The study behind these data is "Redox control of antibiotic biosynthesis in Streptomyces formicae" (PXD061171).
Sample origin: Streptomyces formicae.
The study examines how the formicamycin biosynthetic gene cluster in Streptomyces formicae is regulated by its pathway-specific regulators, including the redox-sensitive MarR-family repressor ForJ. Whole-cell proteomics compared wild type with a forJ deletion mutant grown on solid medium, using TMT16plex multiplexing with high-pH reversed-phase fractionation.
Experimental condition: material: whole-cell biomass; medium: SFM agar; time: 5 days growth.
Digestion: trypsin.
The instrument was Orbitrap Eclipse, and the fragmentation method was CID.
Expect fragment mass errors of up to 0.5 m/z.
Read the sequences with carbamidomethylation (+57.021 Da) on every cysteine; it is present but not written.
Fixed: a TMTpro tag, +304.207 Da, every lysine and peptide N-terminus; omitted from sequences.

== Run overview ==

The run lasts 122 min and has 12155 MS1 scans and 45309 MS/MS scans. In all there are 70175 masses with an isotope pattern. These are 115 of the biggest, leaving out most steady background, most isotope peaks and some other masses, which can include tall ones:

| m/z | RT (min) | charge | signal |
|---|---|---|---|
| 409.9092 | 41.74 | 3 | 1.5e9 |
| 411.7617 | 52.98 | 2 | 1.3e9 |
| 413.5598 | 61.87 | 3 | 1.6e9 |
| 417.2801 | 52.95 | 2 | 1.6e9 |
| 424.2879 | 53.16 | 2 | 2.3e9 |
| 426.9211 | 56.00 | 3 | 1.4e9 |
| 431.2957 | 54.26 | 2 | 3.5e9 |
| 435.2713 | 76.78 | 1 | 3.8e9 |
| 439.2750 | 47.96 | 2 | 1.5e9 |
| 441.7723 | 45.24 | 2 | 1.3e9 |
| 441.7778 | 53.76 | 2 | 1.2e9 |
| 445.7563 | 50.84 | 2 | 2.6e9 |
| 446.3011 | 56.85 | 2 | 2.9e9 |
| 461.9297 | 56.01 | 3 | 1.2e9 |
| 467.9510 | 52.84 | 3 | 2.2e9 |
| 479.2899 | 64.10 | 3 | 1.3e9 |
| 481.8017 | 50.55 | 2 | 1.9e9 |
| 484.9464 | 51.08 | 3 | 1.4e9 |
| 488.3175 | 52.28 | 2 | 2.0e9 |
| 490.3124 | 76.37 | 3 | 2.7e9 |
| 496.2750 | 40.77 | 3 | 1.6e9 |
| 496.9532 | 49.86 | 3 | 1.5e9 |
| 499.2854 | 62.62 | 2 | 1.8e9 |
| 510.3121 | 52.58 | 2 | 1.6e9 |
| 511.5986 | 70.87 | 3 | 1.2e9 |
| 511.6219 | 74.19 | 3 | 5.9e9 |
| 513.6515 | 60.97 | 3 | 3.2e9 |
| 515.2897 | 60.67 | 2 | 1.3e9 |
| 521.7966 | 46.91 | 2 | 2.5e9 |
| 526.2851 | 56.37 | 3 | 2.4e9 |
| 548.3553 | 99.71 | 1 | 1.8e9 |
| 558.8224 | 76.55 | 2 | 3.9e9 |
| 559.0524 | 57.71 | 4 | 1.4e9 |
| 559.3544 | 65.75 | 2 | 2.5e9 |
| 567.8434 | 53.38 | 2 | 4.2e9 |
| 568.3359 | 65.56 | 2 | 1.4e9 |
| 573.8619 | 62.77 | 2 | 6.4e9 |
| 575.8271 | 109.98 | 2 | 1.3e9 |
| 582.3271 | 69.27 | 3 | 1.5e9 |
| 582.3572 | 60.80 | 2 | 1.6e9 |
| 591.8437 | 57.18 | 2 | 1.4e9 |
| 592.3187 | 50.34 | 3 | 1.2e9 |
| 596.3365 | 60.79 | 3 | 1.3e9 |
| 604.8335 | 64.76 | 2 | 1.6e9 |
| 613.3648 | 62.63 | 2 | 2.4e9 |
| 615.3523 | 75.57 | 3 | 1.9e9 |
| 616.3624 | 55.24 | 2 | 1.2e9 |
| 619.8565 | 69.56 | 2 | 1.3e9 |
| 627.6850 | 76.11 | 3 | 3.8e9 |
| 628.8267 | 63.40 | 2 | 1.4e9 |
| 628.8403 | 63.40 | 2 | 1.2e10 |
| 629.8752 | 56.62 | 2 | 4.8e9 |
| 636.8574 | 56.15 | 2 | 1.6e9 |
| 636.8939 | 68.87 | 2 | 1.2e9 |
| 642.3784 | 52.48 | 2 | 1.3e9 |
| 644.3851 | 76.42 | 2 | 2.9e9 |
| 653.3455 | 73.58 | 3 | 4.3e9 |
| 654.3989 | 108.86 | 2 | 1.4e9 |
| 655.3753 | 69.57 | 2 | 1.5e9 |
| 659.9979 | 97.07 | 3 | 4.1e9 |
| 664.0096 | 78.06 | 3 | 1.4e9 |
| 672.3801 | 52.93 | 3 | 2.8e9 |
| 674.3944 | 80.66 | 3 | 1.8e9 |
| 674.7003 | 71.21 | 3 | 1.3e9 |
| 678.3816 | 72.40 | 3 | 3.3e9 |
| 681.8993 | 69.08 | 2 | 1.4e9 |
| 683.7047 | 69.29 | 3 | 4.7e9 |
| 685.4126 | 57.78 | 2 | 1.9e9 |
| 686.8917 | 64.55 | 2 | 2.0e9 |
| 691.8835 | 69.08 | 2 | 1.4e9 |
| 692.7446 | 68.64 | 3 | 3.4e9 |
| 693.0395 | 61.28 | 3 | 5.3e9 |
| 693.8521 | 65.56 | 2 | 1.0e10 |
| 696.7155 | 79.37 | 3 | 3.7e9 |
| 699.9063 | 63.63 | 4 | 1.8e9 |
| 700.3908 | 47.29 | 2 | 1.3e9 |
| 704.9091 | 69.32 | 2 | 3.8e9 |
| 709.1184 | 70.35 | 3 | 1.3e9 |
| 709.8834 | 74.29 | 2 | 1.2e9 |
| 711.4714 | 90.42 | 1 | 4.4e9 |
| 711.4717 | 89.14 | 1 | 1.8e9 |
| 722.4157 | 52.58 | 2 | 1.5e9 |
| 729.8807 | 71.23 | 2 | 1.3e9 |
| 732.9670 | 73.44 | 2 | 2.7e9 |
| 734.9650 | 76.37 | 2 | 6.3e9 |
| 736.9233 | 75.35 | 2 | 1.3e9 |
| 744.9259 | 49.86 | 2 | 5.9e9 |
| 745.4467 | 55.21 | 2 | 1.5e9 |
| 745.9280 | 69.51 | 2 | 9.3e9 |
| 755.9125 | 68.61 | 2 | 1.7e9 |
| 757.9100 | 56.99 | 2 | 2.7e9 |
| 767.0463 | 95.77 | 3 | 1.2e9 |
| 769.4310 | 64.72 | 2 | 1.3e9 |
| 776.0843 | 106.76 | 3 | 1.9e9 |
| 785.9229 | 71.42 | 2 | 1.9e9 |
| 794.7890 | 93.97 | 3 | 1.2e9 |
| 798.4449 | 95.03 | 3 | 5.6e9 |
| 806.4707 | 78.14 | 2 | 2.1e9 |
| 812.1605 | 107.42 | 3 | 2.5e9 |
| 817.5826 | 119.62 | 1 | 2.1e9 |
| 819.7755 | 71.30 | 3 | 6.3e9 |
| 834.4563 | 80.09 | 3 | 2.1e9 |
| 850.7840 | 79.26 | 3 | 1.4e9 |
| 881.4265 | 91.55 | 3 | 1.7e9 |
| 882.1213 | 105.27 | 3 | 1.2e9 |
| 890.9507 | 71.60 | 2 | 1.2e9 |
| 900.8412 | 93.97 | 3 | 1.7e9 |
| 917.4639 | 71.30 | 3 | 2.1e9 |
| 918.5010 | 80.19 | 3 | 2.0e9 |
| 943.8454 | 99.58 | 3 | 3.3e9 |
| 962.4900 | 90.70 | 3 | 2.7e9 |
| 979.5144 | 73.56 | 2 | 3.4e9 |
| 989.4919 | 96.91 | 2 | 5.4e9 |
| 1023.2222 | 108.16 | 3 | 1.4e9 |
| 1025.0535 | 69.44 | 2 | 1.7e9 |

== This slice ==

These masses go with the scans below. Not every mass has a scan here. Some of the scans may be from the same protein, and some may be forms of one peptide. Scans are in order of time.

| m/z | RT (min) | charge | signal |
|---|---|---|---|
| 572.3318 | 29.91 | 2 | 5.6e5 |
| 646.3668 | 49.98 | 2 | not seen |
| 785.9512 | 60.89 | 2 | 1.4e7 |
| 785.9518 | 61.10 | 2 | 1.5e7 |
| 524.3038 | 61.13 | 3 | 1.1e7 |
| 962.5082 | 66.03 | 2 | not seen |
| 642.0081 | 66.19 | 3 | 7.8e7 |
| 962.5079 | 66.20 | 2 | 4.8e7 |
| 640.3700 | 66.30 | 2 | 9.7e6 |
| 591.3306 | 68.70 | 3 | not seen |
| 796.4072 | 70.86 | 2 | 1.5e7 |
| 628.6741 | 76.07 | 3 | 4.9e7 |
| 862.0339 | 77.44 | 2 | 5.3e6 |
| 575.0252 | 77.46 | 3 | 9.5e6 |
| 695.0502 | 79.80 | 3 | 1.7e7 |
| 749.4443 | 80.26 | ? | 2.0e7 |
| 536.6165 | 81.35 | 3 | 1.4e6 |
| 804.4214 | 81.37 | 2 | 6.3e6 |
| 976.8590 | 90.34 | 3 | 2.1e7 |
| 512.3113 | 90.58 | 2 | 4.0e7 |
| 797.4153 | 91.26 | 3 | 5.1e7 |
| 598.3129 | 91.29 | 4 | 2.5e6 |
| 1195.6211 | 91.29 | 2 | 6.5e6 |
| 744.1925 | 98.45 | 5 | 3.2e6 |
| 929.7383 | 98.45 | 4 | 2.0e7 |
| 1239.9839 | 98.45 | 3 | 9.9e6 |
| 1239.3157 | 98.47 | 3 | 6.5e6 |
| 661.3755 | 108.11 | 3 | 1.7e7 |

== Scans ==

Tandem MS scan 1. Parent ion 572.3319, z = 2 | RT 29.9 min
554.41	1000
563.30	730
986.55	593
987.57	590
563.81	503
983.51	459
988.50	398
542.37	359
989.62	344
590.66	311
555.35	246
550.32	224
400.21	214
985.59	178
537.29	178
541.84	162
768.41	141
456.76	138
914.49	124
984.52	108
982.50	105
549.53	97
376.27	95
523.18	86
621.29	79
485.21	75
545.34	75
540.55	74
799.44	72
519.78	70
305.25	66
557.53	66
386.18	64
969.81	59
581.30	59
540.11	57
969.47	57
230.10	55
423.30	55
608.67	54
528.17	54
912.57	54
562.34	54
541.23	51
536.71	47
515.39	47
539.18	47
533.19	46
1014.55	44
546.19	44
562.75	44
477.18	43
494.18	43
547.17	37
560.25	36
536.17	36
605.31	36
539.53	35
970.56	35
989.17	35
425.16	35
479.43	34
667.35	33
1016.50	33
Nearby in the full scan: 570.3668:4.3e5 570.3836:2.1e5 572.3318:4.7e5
Putative peptide: ATQGHIGR 0.98
Protein: DNA polymerase III delta prime subunit (KY5_4368, A0A291QCZ8)
Peak annotations: 539.18 [y5] | 667.35 [y6] | 768.41 [y7] | 376.27 [b1] | 477.18 [b2] | 605.31 [b3] | 799.44 [b5] | 400.21 [b5(2+)] | 912.57 [b6] | 456.76 [b6(2+)] | 969.47 [b7] | 563.30 [precursor-H2O(2+)]

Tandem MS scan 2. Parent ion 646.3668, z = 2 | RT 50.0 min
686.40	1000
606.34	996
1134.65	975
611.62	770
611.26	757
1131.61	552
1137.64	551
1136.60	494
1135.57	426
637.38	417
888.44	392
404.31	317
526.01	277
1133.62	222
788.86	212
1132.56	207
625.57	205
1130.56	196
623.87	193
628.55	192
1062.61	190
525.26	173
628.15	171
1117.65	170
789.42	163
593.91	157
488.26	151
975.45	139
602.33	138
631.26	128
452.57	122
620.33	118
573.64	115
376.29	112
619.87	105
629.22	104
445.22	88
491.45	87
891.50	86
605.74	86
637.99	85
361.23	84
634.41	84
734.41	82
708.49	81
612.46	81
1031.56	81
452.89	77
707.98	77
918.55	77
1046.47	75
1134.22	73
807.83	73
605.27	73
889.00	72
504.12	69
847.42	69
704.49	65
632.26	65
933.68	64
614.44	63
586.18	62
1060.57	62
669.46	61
Putative peptide: VSDQLGAAAR 0.99
Protein: DNA polymerase III delta prime subunit (KY5_4368, A0A291QCZ8)
Peak annotations: 445.22 [y5] | 686.40 [y7] | 888.44 [y9] | 404.31 [b1] | 491.45 [b2] | 606.34 [b3] | 734.41 [b4] | 847.42 [b5] | 975.45 [b7] | 1046.47 [b8] | 1117.65 [b9] | 669.46 [y7-NH3] | 376.29 [a1] | 637.38 [precursor-H2O(2+)]

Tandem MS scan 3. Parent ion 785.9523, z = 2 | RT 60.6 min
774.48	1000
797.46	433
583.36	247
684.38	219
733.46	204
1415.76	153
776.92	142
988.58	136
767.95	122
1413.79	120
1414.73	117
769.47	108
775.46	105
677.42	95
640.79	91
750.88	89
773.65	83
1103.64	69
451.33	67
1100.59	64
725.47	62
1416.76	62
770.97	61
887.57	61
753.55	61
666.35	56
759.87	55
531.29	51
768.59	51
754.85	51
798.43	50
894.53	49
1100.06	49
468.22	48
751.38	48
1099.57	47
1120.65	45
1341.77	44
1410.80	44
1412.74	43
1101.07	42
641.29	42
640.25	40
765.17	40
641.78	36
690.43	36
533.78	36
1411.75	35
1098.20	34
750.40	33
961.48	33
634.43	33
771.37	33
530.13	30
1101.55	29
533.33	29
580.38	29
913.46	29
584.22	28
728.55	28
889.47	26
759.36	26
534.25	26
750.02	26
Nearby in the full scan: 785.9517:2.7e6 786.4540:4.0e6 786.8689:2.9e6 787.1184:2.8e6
Putative peptide: YDTLPPEK 0.99
Protein: D-alanyl-D-alanine carboxypeptidase (KY5_7901, A0A291QMI9)
Peak annotations: 451.33 [y1] | 580.38 [y2] | 677.42 [y3] | 774.48 [y4] | 887.57 [y5] | 988.58 [y6] | 1103.64 [y7] | 468.22 [b1] | 583.36 [b2] | 684.38 [b3] | 797.46 [b4] | 894.53 [b5] | 1120.65 [b7] | 666.35 [b3-H2O] | 769.47 [a4] | 776.92 [precursor-H2O(2+)] | 584.22 [b2+i] | 775.46 [y4+i] | 798.43 [b4+i]

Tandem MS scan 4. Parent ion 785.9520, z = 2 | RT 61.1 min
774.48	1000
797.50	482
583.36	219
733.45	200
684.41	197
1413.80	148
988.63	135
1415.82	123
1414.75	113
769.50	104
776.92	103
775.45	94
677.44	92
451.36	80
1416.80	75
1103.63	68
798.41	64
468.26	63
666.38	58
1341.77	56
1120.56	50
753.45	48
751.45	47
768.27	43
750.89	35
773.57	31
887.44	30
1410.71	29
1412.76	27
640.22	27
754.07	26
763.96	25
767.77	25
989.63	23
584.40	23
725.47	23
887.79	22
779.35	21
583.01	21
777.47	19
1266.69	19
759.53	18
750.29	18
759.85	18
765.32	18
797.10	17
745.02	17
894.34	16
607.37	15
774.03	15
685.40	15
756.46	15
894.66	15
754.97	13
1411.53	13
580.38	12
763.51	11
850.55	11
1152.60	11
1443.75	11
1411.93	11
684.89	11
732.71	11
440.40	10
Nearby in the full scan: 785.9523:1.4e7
Same precursor as scan 3. The peaks in common include scan 3's b7, y1, y2, y3, y4, y5, y6 and y7.
Putative peptide: YDTLPPEK 0.99
Protein: D-alanyl-D-alanine carboxypeptidase (KY5_7901, A0A291QMI9)
Peak annotations: 451.36 [y1] | 580.38 [y2] | 677.44 [y3] | 774.48 [y4] | 887.44 [y5] | 988.63 [y6] | 1103.63 [y7] | 468.26 [b1] | 583.36 [b2] | 684.41 [b3] | 797.50 [b4] | 1120.56 [b7] | 666.38 [b3-H2O] | 779.35 [b4-H2O] | 769.50 [a4] | 776.92 [precursor-H2O(2+)] | 584.40 [b2+i] | 775.45 [y4+i] | 798.41 [b4+i] | 989.63 [y6+i]

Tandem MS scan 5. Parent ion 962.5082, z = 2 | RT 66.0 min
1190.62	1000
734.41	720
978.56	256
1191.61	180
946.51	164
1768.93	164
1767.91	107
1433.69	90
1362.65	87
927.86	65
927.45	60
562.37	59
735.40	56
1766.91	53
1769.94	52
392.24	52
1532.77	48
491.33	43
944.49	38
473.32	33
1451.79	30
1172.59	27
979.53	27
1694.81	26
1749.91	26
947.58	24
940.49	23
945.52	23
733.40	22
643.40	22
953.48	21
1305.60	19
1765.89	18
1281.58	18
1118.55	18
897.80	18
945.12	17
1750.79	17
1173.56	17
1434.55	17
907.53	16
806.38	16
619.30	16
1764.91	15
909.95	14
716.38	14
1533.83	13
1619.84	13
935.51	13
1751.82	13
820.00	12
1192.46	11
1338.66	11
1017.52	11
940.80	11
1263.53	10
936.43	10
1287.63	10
Putative peptide: SVAGDPDATYGLGLQR 0.99
Protein: D-alanyl-D-alanine carboxypeptidase (KY5_7901, A0A291QMI9)
Peak annotations: 643.40 [y6] | 978.56 [y9] | 1190.62 [y11] | 1362.65 [y13] | 1433.69 [y14] | 1532.77 [y15] | 392.24 [b1] | 491.33 [b2] | 562.37 [b3] | 734.41 [b5] | 946.51 [b7] | 1017.52 [b8] | 1118.55 [b9] | 1338.66 [b11] | 1451.79 [b12] | 1749.91 [b15] | 1172.59 [y11-H2O] | 716.38 [b5-H2O] | 953.48 [precursor-H2O(2+)] | 735.40 [b5+i] | 947.58 [b7+i] | 979.53 [y9+i] | 1191.61 [y11+i] | 1434.55 [y14+i] | 1533.83 [y15+i] | 1750.79 [b15+i]

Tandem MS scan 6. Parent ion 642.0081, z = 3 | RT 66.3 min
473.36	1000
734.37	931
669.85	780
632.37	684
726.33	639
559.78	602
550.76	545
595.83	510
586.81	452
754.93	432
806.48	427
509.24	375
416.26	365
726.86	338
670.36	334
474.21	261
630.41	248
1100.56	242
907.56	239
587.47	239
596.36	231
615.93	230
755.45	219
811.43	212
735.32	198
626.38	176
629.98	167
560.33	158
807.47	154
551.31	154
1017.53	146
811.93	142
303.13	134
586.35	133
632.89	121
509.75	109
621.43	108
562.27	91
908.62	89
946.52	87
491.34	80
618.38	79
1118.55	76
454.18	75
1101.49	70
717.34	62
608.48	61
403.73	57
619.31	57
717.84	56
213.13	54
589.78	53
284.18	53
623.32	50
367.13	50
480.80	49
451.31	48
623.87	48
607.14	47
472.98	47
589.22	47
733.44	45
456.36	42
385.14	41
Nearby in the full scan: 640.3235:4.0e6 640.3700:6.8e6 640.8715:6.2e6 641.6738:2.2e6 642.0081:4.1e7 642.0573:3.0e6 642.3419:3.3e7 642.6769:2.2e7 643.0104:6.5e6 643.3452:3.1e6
Same neutral mass as scan 5, at another charge and at about the same time. Recurring here: that scan's b2, b3, b5, b7, b8 and b9.
Putative peptide: SVAGDPDATYGLGLQR 0.99
Protein: D-alanyl-D-alanine carboxypeptidase (KY5_7901, A0A291QMI9)
Peak annotations: 303.13 [y2] | 416.26 [y3] | 473.36 [y4] | 586.35 [y5] | 806.48 [y7] | 403.73 [y7(2+)] | 907.56 [y8] | 454.18 [y8(2+)] | 595.83 [y11(2+)] | 491.34 [b2] | 562.27 [b3] | 734.37 [b5] | 946.52 [b7] | 1017.53 [b8] | 509.24 [b8(2+)] | 1118.55 [b9] | 559.78 [b9(2+)] | 669.85 [b11(2+)] | 726.33 [b12(2+)] | 754.93 [b13(2+)] | 811.43 [b14(2+)] | 456.36 [y4-NH3] | 626.38 [y6-NH3] | 480.80 [y9-H2O(2+)] | 1100.56 [b9-H2O] | 550.76 [b9-H2O(2+)] | 632.37 [b10-H2O(2+)] | 474.21 [y4+i] | 735.32 [b5+i] | 807.47 [y7+i] | 908.62 [y8+i] | 1101.49 [b9-H2O+i]

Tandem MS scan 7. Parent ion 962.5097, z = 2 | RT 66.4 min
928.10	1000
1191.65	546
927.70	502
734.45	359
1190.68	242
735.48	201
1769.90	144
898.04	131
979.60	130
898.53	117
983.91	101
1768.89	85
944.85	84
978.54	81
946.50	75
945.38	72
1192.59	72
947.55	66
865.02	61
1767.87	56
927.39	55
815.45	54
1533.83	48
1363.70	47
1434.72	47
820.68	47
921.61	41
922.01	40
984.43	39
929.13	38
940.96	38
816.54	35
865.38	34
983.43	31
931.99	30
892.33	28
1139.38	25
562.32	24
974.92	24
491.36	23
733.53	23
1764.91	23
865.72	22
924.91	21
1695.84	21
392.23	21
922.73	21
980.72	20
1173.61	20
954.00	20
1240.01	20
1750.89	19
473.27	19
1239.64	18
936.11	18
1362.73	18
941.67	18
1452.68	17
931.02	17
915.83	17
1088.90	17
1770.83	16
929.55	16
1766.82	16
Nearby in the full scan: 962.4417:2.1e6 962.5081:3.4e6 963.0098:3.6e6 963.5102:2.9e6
Putative peptide: SVAGDPDATYGLGLQR 0.50
Protein: D-alanyl-D-alanine carboxypeptidase (KY5_7901, A0A291QMI9), if the peptide is right
Peak annotations: 978.54 [y9] | 1190.68 [y11] | 392.23 [b1] | 491.36 [b2] | 562.32 [b3] | 734.45 [b5] | 946.50 [b7] | 1173.61 [y11-NH3] | 735.48 [b5+i]

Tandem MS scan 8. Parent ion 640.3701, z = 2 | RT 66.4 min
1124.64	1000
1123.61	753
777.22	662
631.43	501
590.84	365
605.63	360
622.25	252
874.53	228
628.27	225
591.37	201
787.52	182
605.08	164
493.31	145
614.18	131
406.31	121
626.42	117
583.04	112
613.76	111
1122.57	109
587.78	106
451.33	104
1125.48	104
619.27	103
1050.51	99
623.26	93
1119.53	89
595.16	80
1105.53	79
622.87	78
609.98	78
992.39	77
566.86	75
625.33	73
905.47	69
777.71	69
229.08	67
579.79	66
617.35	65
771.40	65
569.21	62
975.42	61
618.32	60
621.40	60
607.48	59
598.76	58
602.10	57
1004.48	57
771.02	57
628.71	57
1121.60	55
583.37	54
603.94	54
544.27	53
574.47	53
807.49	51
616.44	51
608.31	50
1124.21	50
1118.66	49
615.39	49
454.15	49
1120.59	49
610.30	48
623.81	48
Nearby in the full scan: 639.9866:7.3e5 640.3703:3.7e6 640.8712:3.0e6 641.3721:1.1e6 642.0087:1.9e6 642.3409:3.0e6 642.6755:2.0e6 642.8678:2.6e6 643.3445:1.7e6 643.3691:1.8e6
Putative peptide: TSPPFASLR 0.98
Protein: Carboxylic ester hydrolase (KY5_1019c, A0A291Q3G6)
Peak annotations: 787.52 [y7] | 874.53 [y8] | 406.31 [b1] | 493.31 [b2] | 905.47 [b6] | 1105.53 [b8] | 631.43 [precursor-H2O(2+)]

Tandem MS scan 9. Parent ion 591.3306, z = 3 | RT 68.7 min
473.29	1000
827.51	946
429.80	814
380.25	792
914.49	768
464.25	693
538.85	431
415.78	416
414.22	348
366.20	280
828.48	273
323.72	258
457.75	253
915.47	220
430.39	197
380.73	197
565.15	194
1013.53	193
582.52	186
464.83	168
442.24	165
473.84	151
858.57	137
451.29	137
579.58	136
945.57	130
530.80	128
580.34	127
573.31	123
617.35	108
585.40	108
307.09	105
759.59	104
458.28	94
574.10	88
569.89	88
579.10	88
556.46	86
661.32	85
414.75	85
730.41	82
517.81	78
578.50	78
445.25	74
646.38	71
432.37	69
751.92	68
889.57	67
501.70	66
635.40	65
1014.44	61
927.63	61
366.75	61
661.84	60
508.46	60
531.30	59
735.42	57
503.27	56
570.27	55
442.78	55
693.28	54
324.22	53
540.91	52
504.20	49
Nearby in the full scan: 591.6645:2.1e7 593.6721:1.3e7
Putative peptide: HFGLVSPLNAEQR 0.99
Protein: Carboxylic ester hydrolase (KY5_1019c, A0A291Q3G6)
Peak annotations: 432.37 [y3] | 503.27 [y4] | 617.35 [y5] | 730.41 [y6] | 366.20 [y6(2+)] | 827.51 [y7] | 914.49 [y8] | 457.75 [y8(2+)] | 1013.53 [y9] | 442.24 [b1] | 646.38 [b3] | 323.72 [b3(2+)] | 759.59 [b4] | 380.25 [b4(2+)] | 858.57 [b5] | 429.80 [b5(2+)] | 945.57 [b6] | 473.29 [b6(2+)] | 578.50 [b8(2+)] | 635.40 [b9(2+)] | 735.42 [b11(2+)] | 927.63 [b6-H2O] | 464.25 [b6-H2O(2+)] | 414.22 [y7(2+) or a1] | 585.40 [precursor-H2O(3+)] | 828.48 [y7+i] | 915.47 [y8+i] | 1014.44 [y9+i]

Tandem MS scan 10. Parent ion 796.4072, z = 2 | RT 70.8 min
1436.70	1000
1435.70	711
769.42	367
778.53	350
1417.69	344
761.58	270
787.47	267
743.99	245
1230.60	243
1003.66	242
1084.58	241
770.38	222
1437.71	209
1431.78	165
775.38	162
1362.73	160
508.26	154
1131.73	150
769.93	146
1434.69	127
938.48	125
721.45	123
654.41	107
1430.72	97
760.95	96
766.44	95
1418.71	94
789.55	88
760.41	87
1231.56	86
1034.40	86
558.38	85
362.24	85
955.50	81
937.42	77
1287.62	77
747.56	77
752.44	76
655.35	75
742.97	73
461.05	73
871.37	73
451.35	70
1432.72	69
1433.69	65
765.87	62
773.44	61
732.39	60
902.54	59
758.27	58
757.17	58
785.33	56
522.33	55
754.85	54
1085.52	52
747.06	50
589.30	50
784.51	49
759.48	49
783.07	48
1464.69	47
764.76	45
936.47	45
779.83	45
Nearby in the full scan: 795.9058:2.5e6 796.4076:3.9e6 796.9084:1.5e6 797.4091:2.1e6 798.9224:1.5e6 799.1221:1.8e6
Putative peptide: GPVYAYEFADR 0.99
Protein: Carboxylic ester hydrolase (KY5_1019c, A0A291Q3G6)
Peak annotations: 508.26 [y4] | 871.37 [y7] | 1034.40 [y8] | 1230.60 [y10] | 362.24 [b1] | 558.38 [b3] | 721.45 [b4] | 955.50 [b6] | 1084.58 [b7] | 1417.69 [b10] | 787.47 [precursor-H2O(2+)] | 1085.52 [b7+i] | 1418.71 [b10+i]

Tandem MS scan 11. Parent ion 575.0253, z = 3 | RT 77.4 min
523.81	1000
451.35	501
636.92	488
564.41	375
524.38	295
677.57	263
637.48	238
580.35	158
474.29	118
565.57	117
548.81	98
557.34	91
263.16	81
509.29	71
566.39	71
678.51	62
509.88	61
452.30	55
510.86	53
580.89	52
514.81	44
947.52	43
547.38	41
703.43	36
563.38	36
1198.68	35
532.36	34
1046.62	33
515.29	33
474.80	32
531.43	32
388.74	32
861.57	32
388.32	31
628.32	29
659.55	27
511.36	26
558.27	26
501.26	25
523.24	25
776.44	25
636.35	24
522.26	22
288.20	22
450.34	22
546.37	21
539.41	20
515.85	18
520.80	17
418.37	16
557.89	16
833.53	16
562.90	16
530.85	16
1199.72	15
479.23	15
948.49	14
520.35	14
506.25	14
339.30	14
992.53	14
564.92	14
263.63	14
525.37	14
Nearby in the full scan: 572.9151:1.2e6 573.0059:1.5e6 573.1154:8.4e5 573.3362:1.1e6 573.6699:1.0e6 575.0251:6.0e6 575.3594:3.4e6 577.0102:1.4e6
Putative peptide: LTEGAGNVLLK 0.98
Protein: DNA polymerase III delta prime subunit (KY5_4368, A0A291QCZ8)
Peak annotations: 451.35 [y1] | 564.41 [y2] | 677.57 [y3] | 509.88 [y7(2+)] | 776.44 [b5] | 947.52 [b7] | 1046.62 [b8] | 523.81 [b8(2+)] | 580.35 [b9(2+)] | 636.92 [b10(2+)] | 546.37 [y2-H2O] | 547.38 [y2-NH3] | 659.55 [y3-H2O] | 514.81 [b8-H2O(2+)] | 474.29 [y6(2+) or b7(2+)] | 452.30 [y1+i] | 678.51 [y3+i] | 948.49 [b7+i]

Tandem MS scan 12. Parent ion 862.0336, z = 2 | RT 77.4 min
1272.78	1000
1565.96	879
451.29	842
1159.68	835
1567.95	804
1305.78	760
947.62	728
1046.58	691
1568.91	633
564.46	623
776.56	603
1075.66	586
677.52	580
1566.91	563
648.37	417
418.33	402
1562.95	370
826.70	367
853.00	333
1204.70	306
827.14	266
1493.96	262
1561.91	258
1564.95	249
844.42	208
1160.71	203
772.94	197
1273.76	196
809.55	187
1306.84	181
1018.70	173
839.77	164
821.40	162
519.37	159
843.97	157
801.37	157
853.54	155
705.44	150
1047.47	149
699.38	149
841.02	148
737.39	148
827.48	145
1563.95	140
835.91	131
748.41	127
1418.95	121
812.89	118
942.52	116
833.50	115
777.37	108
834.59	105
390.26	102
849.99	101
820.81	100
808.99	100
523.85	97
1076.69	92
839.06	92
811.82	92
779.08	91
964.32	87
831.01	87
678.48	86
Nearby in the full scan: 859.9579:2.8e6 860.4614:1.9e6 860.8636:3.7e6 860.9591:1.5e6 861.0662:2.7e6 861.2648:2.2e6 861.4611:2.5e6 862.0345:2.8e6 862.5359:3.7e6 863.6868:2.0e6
The same neutral mass as scan 11, in a different charge state and at about the same time. The peaks in common include that scan's b8, y1, y2 and y3.
Putative peptide: LTEGAGNVLLK 0.99
Protein: DNA polymerase III delta prime subunit (KY5_4368, A0A291QCZ8)
Peak annotations: 451.29 [y1] | 564.46 [y2] | 677.52 [y3] | 776.56 [y4] | 947.62 [y6] | 1018.70 [y7] | 1075.66 [y8] | 1204.70 [y9] | 1305.78 [y10] | 418.33 [b1] | 519.37 [b2] | 648.37 [b3] | 705.44 [b4] | 833.50 [b6] | 1046.58 [b8] | 1159.68 [b9] | 1272.78 [b10] | 390.26 [a1] | 853.00 [precursor-H2O(2+)] | 678.48 [y3+i] | 777.37 [y4+i] | 1047.47 [b8+i] | 1076.69 [y8+i] | 1160.71 [b9+i] | 1273.76 [b10+i] | 1306.84 [y10+i]

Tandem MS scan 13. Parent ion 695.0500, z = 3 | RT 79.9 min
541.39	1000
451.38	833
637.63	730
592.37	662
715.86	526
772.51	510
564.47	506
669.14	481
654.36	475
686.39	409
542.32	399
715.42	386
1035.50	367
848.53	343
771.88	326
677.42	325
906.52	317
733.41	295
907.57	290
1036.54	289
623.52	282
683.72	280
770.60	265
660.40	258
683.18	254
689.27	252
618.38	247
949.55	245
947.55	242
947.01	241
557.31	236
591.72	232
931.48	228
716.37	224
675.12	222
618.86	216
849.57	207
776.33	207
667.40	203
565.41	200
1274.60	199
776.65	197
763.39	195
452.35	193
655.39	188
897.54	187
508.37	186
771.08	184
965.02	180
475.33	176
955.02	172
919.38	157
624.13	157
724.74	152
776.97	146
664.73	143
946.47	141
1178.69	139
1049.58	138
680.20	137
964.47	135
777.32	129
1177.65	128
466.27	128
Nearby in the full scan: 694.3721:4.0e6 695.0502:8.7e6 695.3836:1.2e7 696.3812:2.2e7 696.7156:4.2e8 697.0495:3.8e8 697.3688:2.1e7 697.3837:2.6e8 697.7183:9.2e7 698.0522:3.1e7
Putative peptide: LSLDDTVEDHLPGLVR 0.99
Protein: D-alanyl-D-alanine carboxypeptidase (KY5_7901, A0A291QMI9)
Peak annotations: 541.39 [y5] | 654.36 [y6] | 906.52 [y8] | 1035.50 [y9] | 848.53 [b5] | 949.55 [b6] | 1177.65 [b8] | 715.42 [b10(2+)] | 771.88 [b11(2+)] | 955.02 [b15(2+)] | 931.48 [b6-H2O] | 618.38 [b3 or y11(2+)] | 733.41 [b4 or y13(2+)] | 689.27 [precursor-H2O(3+)] | 542.32 [y5+i] | 655.39 [y6+i] | 849.57 [b5+i] | 1036.54 [y9+i]

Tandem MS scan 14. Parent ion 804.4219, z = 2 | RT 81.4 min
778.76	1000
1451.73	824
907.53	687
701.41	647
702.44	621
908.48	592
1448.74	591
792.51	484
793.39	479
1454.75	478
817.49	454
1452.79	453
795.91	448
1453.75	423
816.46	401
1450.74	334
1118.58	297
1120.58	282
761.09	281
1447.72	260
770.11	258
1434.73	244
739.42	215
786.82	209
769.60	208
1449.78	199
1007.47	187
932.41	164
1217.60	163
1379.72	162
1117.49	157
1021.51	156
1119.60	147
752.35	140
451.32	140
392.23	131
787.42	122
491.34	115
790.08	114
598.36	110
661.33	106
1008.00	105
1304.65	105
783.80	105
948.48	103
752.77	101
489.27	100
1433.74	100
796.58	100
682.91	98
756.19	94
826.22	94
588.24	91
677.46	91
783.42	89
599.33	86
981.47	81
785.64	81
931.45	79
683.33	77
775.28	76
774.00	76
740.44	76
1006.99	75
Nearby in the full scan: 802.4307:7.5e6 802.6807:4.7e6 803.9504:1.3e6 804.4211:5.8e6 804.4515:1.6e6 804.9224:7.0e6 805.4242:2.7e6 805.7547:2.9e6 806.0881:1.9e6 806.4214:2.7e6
Putative peptide: SVWDDLVGQER 0.99
Protein: DNA polymerase III delta prime subunit (KY5_4368, A0A291QCZ8)
Peak annotations: 489.27 [y4] | 588.24 [y5] | 701.41 [y6] | 816.46 [y7] | 931.45 [y8] | 1117.49 [y9] | 392.23 [b1] | 491.34 [b2] | 677.46 [b3] | 792.51 [b4] | 907.53 [b5] | 1304.65 [b9] | 1433.74 [b10] | 683.33 [y6-H2O]

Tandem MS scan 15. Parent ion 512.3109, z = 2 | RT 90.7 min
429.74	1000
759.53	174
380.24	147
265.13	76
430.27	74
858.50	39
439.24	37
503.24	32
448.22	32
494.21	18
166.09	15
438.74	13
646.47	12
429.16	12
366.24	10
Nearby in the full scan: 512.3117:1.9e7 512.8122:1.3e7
Putative peptide: none found

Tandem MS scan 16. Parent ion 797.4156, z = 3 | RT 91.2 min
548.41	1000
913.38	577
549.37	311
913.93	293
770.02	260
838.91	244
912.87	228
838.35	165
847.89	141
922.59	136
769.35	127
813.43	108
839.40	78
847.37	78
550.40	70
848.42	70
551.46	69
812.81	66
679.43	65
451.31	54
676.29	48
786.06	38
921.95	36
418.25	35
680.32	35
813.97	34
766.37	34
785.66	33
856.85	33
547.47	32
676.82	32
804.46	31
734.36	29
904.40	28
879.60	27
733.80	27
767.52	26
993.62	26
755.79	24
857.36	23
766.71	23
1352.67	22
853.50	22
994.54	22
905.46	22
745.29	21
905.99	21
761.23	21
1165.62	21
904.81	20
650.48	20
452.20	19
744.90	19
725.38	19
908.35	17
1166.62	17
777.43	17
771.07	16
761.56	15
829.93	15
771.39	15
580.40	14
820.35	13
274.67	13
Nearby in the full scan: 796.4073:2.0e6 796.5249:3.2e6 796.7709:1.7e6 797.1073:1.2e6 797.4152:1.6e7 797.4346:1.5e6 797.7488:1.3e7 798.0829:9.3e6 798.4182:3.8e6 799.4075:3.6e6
Putative peptide: LSFNLNGDWDASSMPK 0.99
Protein: D-alanyl-D-alanine carboxypeptidase (KY5_7901, A0A291QMI9)
Peak annotations: 451.31 [y1] | 548.41 [y2] | 679.43 [y3] | 853.50 [y5] | 418.25 [b1] | 879.60 [b5] | 993.62 [b6] | 1165.62 [b8] | 676.29 [b9(2+)] | 733.80 [b10(2+)] | 769.35 [b11(2+)] | 921.95 [b14(2+)] | 847.37 [b13-H2O(2+)] | 913.38 [b14-H2O(2+)] | 452.20 [y1+i] | 549.37 [y2+i] | 680.32 [y3+i] | 1166.62 [b8+i]

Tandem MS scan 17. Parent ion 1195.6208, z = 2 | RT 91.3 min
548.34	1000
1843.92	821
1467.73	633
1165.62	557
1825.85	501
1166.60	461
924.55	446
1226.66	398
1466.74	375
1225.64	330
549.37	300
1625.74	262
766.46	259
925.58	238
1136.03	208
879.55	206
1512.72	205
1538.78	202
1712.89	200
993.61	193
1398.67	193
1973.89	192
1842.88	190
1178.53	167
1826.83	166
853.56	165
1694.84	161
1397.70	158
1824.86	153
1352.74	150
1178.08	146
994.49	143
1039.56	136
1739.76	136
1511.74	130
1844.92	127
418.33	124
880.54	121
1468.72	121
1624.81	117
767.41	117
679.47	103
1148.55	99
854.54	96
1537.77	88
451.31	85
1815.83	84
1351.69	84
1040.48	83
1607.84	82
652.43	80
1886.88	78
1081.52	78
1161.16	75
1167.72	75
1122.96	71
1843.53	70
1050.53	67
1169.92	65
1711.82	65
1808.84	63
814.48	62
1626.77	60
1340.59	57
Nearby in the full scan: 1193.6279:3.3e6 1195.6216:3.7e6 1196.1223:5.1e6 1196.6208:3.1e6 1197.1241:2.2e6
The same neutral mass as scan 16, at another charge and at about the same time. The peaks in common include scan 16's b1, b5, b6, b8, y1, y2, y3 and y5.
Putative peptide: LSFNLNGDWDASSMPK 0.99
Protein: D-alanyl-D-alanine carboxypeptidase (KY5_7901, A0A291QMI9)
Peak annotations: 451.31 [y1] | 548.34 [y2] | 679.47 [y3] | 853.56 [y5] | 924.55 [y6] | 1039.56 [y7] | 1225.64 [y8] | 1340.59 [y9] | 1397.70 [y10] | 1511.74 [y11] | 418.33 [b1] | 652.43 [b3] | 879.55 [b5] | 993.61 [b6] | 1050.53 [b7] | 1165.62 [b8] | 1351.69 [b9] | 1466.74 [b10] | 1537.77 [b11] | 1711.82 [b13] | 1842.88 [b14] | 1148.55 [b8-NH3] | 1694.84 [b13-NH3] | 1824.86 [b14-H2O] | 1825.85 [b14-NH3] | 766.46 [b4 or y4] | 1607.84 [b12-NH3 or y12-NH3] | 1624.81 [y12 or b12] | 549.37 [y2+i] | 854.54 [y5+i] | 880.54 [b5+i] | 925.58 [y6+i] | 994.49 [b6+i] | 1040.48 [y7+i] | 1166.60 [b8+i] | 1826.83 [b14-NH3+i]

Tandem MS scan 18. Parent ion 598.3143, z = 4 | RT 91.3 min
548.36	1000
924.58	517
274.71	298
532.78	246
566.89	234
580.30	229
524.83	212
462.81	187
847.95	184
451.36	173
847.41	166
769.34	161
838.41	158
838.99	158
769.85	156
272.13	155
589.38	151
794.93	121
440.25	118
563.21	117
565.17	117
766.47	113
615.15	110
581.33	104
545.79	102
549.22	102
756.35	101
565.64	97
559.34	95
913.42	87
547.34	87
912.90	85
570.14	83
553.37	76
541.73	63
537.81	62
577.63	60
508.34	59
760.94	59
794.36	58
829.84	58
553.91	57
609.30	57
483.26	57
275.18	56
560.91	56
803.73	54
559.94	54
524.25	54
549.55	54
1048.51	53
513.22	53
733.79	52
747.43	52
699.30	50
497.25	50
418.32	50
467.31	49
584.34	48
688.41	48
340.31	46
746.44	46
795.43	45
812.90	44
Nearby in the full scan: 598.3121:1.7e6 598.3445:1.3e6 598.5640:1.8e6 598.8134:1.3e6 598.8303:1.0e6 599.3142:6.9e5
Same neutral mass as scan 17, at another charge and at about the same time. Shared peaks include scan 17's b1, y1, y2 and y6.
Putative peptide: LSFNLNGDWDASSMPK 0.99
Protein: D-alanyl-D-alanine carboxypeptidase (KY5_7901, A0A291QMI9)
Peak annotations: 451.36 [y1] | 548.36 [y2] | 274.71 [y2(2+)] | 340.31 [y3(2+)] | 924.58 [y6] | 462.81 [y6(2+)] | 699.30 [y10(2+)] | 756.35 [y11(2+)] | 418.32 [b1] | 769.34 [b11(2+)] | 747.43 [y11-H2O(2+)] | 847.41 [b13-H2O(2+)] | 766.47 [y4 or b4] | 549.22 [y2+i]

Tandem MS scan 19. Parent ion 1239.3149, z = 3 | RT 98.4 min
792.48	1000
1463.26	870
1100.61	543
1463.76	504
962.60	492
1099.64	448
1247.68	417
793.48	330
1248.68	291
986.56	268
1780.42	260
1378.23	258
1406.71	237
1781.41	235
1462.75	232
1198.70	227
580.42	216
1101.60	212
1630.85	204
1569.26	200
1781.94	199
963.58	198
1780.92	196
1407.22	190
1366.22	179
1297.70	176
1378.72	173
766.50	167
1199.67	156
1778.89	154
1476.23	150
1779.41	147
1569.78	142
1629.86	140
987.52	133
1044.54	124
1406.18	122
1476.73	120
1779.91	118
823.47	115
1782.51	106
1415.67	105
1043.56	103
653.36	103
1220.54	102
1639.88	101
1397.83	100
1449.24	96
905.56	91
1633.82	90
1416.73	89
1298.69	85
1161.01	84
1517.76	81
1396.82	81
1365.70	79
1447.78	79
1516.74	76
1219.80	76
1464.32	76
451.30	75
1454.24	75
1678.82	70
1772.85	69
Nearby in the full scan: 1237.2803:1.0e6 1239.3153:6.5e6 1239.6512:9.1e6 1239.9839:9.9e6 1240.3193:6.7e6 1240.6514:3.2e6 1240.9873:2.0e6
Putative peptide: SNFLGYGGFPATICTSVNEVVVHGIPDEK 0.99
Protein: Methionine aminopeptidase (map, A0ABY3WDY3)
Peak annotations: 451.30 [y1] | 580.42 [y2] | 792.48 [y4] | 905.56 [y5] | 962.60 [y6] | 1099.64 [y7] | 1198.70 [y8] | 1297.70 [y9] | 1396.82 [y10] | 1639.88 [y12] | 1044.54 [y16(2+)] | 1365.70 [y23(2+)] | 1476.23 [y25(2+)] | 653.36 [b3] | 766.50 [b4] | 823.47 [b5] | 986.56 [b6] | 1043.56 [b7] | 1247.68 [b9] | 1415.67 [b11] | 1516.74 [b12] | 1629.86 [b13] | 1161.01 [b19(2+)] | 1406.18 [b24(2+)] | 1462.75 [b25(2+)] | 1569.26 [b27(2+)] | 1772.85 [b14-NH3] | 1219.80 [a9] | 1100.61 [b8 or y17(2+)] | 793.48 [y4+i] | 963.58 [y6+i] | 987.52 [b6+i] | 1199.67 [y8+i] | 1248.68 [b9+i] | 1298.69 [y9+i] | 1416.73 [b11+i] | 1517.76 [b12+i]

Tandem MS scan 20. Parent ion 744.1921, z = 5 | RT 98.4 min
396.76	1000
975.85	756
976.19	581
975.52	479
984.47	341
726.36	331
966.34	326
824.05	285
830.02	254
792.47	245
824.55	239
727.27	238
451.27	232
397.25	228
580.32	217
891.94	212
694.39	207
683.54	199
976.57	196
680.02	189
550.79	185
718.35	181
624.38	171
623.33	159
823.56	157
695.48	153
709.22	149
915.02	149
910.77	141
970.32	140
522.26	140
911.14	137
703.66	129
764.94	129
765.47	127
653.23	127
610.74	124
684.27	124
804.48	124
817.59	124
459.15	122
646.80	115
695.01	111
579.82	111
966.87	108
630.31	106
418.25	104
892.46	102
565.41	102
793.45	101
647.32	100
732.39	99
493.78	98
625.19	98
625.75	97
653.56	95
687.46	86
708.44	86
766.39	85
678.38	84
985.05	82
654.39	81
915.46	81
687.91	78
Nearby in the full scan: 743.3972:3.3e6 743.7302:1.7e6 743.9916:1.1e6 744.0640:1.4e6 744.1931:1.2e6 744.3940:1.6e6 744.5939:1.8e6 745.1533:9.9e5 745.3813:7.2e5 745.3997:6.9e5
Putative peptide: SNFLGYGGFPATICTSVNEVVVHGIPDEK via the M+1 peak 0.90
Protein: Methionine aminopeptidase (map, A0ABY3WDY3)
Peak annotations: 451.27 [y1] | 580.32 [y2] | 792.47 [y4] | 396.76 [y4(2+)] | 984.47 [y25(3+)] | 653.23 [b3] | 823.56 [b5] | 793.45 [y4+i]

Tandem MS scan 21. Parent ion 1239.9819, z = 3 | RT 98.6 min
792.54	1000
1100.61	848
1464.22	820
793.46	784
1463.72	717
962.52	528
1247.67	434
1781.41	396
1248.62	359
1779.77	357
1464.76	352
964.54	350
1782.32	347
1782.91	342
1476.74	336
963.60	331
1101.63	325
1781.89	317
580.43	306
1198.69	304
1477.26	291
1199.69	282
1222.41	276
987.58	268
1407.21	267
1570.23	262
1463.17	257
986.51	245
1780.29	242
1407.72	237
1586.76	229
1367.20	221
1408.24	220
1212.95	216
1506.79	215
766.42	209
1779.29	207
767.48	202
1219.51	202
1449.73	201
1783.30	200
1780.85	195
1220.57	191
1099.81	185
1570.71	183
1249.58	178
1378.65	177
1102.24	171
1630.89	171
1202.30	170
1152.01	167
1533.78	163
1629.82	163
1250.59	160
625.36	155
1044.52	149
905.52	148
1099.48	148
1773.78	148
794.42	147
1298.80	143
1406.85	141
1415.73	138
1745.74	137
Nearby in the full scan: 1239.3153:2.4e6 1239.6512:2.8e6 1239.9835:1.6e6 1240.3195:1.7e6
Putative peptide: SNFLGYGGFPATICTSVN[Deamidated]EVVVHGIPDEK via the M+1 peak 0.50; SNFLGYGGFPATICTSVNEVVVHGIPDEK via the M+2 peak 0.25; SN[Deamidated]FLGYGGFPATICTSVNEVVVHGIPDEK via the M+1 peak 0.15
A deamidated peptide is hard to tell from a heavier isotope of the unmodified one.
Protein: Methionine aminopeptidase (map, A0ABY3WDY3)
Peak annotations (best match): 580.43 [y2] | 792.54 [y4] | 905.52 [y5] | 962.52 [y6] | 1198.69 [y8] | 964.54 [y15(2+)] | 1044.52 [y16(2+)] | 766.42 [b4] | 986.51 [b6] | 1100.61 [b8] | 1247.67 [b9] | 1415.73 [b11] | 1629.82 [b13] | 1406.85 [b24(2+)] | 1463.72 [b25(2+)] | 625.36 [a3] | 1152.01 [y18(2+) or b19-H2O(2+)] | 963.60 [y6+i] | 1101.63 [b8+i] | 1199.69 [y8+i] | 1248.62 [b9+i] | 1630.89 [b13+i]

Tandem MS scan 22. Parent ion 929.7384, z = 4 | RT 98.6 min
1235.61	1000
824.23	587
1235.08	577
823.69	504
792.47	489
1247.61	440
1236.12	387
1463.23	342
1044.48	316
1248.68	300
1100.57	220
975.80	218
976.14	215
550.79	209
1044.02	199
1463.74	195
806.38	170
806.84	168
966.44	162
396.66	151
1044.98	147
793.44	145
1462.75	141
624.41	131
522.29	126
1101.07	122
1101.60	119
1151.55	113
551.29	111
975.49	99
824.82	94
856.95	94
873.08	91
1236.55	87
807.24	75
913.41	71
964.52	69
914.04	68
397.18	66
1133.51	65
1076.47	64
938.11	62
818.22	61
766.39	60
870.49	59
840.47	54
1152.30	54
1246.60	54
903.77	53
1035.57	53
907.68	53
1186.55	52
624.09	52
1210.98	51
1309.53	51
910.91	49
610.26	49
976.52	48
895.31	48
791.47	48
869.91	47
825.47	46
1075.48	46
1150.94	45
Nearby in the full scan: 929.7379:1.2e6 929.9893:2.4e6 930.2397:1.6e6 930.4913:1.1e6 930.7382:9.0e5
Same neutral mass as scan 19, in a different charge state and at about the same time. Shared peaks include that scan's b4, b5, b9, b25(2+), y4 and y16(2+).
Putative peptide: SNFLGYGGFPATICTSVNEVVVHGIPDEK 0.90
Protein: Methionine aminopeptidase (map, A0ABY3WDY3)
Peak annotations: 792.47 [y4] | 396.66 [y4(2+)] | 913.41 [y14(2+)] | 1044.48 [y16(2+)] | 1101.07 [y17(2+)] | 1186.55 [y19(2+)] | 1235.61 [y20(2+)] | 824.23 [y20(3+)] | 873.08 [y21(3+)] | 766.39 [b4] | 823.69 [b5] | 522.29 [b7(2+)] | 1247.61 [b9] | 624.41 [b9(2+)] | 1463.23 [b25(2+)] | 806.38 [b5-NH3] | 550.79 [b8(2+) or y7(2+)] | 1151.55 [y18(2+) or b19-H2O(2+)] | 793.44 [y4+i] | 1248.68 [b9+i]

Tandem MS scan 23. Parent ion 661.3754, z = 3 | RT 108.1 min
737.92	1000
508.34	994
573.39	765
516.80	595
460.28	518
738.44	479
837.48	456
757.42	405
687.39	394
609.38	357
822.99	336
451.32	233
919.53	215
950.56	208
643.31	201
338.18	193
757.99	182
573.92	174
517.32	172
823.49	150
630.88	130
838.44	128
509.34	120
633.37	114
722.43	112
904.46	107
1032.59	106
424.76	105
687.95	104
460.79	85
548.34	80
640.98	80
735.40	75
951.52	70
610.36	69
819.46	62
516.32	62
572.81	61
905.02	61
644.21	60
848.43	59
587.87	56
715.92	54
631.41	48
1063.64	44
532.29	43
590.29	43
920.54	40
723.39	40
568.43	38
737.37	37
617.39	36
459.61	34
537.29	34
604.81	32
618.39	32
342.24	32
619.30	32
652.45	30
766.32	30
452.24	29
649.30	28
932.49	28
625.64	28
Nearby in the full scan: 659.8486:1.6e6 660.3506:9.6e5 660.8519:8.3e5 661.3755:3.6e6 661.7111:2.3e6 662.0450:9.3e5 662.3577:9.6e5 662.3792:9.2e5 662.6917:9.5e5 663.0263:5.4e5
Putative peptide: DSLDLALIDLTGLYR 0.99
Protein: DNA polymerase III delta prime subunit (KY5_4368, A0A291QCZ8)
Peak annotations: 338.18 [y2] | 451.32 [y3] | 508.34 [y4] | 609.38 [y5] | 722.43 [y6] | 837.48 [y7] | 950.56 [y8] | 1063.64 [y9] | 532.29 [y9(2+)] | 735.40 [b4] | 848.43 [b5] | 424.76 [b5(2+)] | 919.53 [b6] | 460.28 [b6(2+)] | 1032.59 [b7] | 516.80 [b7(2+)] | 573.39 [b8(2+)] | 630.88 [b9(2+)] | 687.39 [b10(2+)] | 737.92 [b11(2+)] | 822.99 [b13(2+)] | 904.46 [b14(2+)] | 819.46 [y7-H2O] | 757.42 [b12-H2O(2+)] | 452.24 [y3+i] | 509.34 [y4+i] | 610.36 [y5+i] | 723.39 [y6+i] | 838.44 [y7+i] | 920.54 [b6+i] | 951.52 [y8+i]

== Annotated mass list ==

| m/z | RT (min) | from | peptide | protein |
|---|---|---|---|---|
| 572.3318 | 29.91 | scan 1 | ATQGHIGR | DNA polymerase III delta prime subunit (A0A291QCZ8) |
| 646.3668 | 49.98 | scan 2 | VSDQLGAAAR | DNA polymerase III delta prime subunit (A0A291QCZ8) |
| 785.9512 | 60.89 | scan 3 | YDTLPPEK | D-alanyl-D-alanine carboxypeptidase (A0A291QMI9) |
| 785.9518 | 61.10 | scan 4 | YDTLPPEK | D-alanyl-D-alanine carboxypeptidase (A0A291QMI9) |
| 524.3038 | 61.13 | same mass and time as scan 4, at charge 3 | YDTLPPEK | D-alanyl-D-alanine carboxypeptidase (A0A291QMI9) |
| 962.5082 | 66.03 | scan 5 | SVAGDPDATYGLGLQR | D-alanyl-D-alanine carboxypeptidase (A0A291QMI9) |
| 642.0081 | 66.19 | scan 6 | SVAGDPDATYGLGLQR | D-alanyl-D-alanine carboxypeptidase (A0A291QMI9) |
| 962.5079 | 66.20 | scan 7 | SVAGDPDATYGLGLQR (only a guess) | D-alanyl-D-alanine carboxypeptidase (A0A291QMI9), if the peptide is right |
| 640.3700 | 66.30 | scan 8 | TSPPFASLR | Carboxylic ester hydrolase (A0A291Q3G6) |
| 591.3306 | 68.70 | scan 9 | HFGLVSPLNAEQR | Carboxylic ester hydrolase (A0A291Q3G6) |
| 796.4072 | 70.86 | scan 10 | GPVYAYEFADR | Carboxylic ester hydrolase (A0A291Q3G6) |
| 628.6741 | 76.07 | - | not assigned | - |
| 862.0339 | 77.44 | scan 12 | LTEGAGNVLLK | DNA polymerase III delta prime subunit (A0A291QCZ8) |
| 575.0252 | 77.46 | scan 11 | LTEGAGNVLLK | DNA polymerase III delta prime subunit (A0A291QCZ8) |
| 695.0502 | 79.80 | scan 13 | LSLDDTVEDHLPGLVR | D-alanyl-D-alanine carboxypeptidase (A0A291QMI9) |
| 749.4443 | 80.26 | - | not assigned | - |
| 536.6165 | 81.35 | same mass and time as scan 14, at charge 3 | SVWDDLVGQER | DNA polymerase III delta prime subunit (A0A291QCZ8) |
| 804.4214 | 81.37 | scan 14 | SVWDDLVGQER | DNA polymerase III delta prime subunit (A0A291QCZ8) |
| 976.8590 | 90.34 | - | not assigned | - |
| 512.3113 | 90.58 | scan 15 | not assigned | - |
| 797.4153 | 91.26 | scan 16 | LSFNLNGDWDASSMPK | D-alanyl-D-alanine carboxypeptidase (A0A291QMI9) |
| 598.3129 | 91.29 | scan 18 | LSFNLNGDWDASSMPK | D-alanyl-D-alanine carboxypeptidase (A0A291QMI9) |
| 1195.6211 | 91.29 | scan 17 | LSFNLNGDWDASSMPK | D-alanyl-D-alanine carboxypeptidase (A0A291QMI9) |
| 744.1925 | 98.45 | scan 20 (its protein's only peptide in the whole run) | SNFLGYGGFPATICTSVNEVVVHGIPDEK via the M+1 peak | map (rests on one peptide) |
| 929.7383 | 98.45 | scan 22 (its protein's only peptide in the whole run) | SNFLGYGGFPATICTSVNEVVVHGIPDEK | map (rests on one peptide) |
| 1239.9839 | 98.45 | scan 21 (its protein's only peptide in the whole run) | SNFLGYGGFPATICTSVN[Deamidated]EVVVHGIPDEK via the M+1 peak (uncertain) | map (rests on one peptide) |
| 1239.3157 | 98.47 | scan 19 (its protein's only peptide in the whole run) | SNFLGYGGFPATICTSVNEVVVHGIPDEK | map (rests on one peptide) |
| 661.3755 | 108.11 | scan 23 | DSLDLALIDLTGLYR | DNA polymerase III delta prime subunit (A0A291QCZ8) |

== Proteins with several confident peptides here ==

- Scans 1, 2, 11, 12, 14 and 23: 5 peptides of DNA polymerase III delta prime subunit (KY5_4368, A0A291QCZ8). These scans cover residues 2-22, 142-152, 215-222 and 319-333 of its 401 residues.
- Scans 3, 4, 5, 6, 13, 16, 17 and 18: 4 peptides of D-alanyl-D-alanine carboxypeptidase (KY5_7901, A0A291QMI9). These scans cover residues 114-129, 174-181, 315-330 and 363-378 of its 387 residues. Scan 7 may belong here too.
- Scans 8, 9 and 10: 3 peptides of Carboxylic ester hydrolase (KY5_1019c, A0A291Q3G6). These scans cover residues 420-439 and 461-473 of its 542 residues.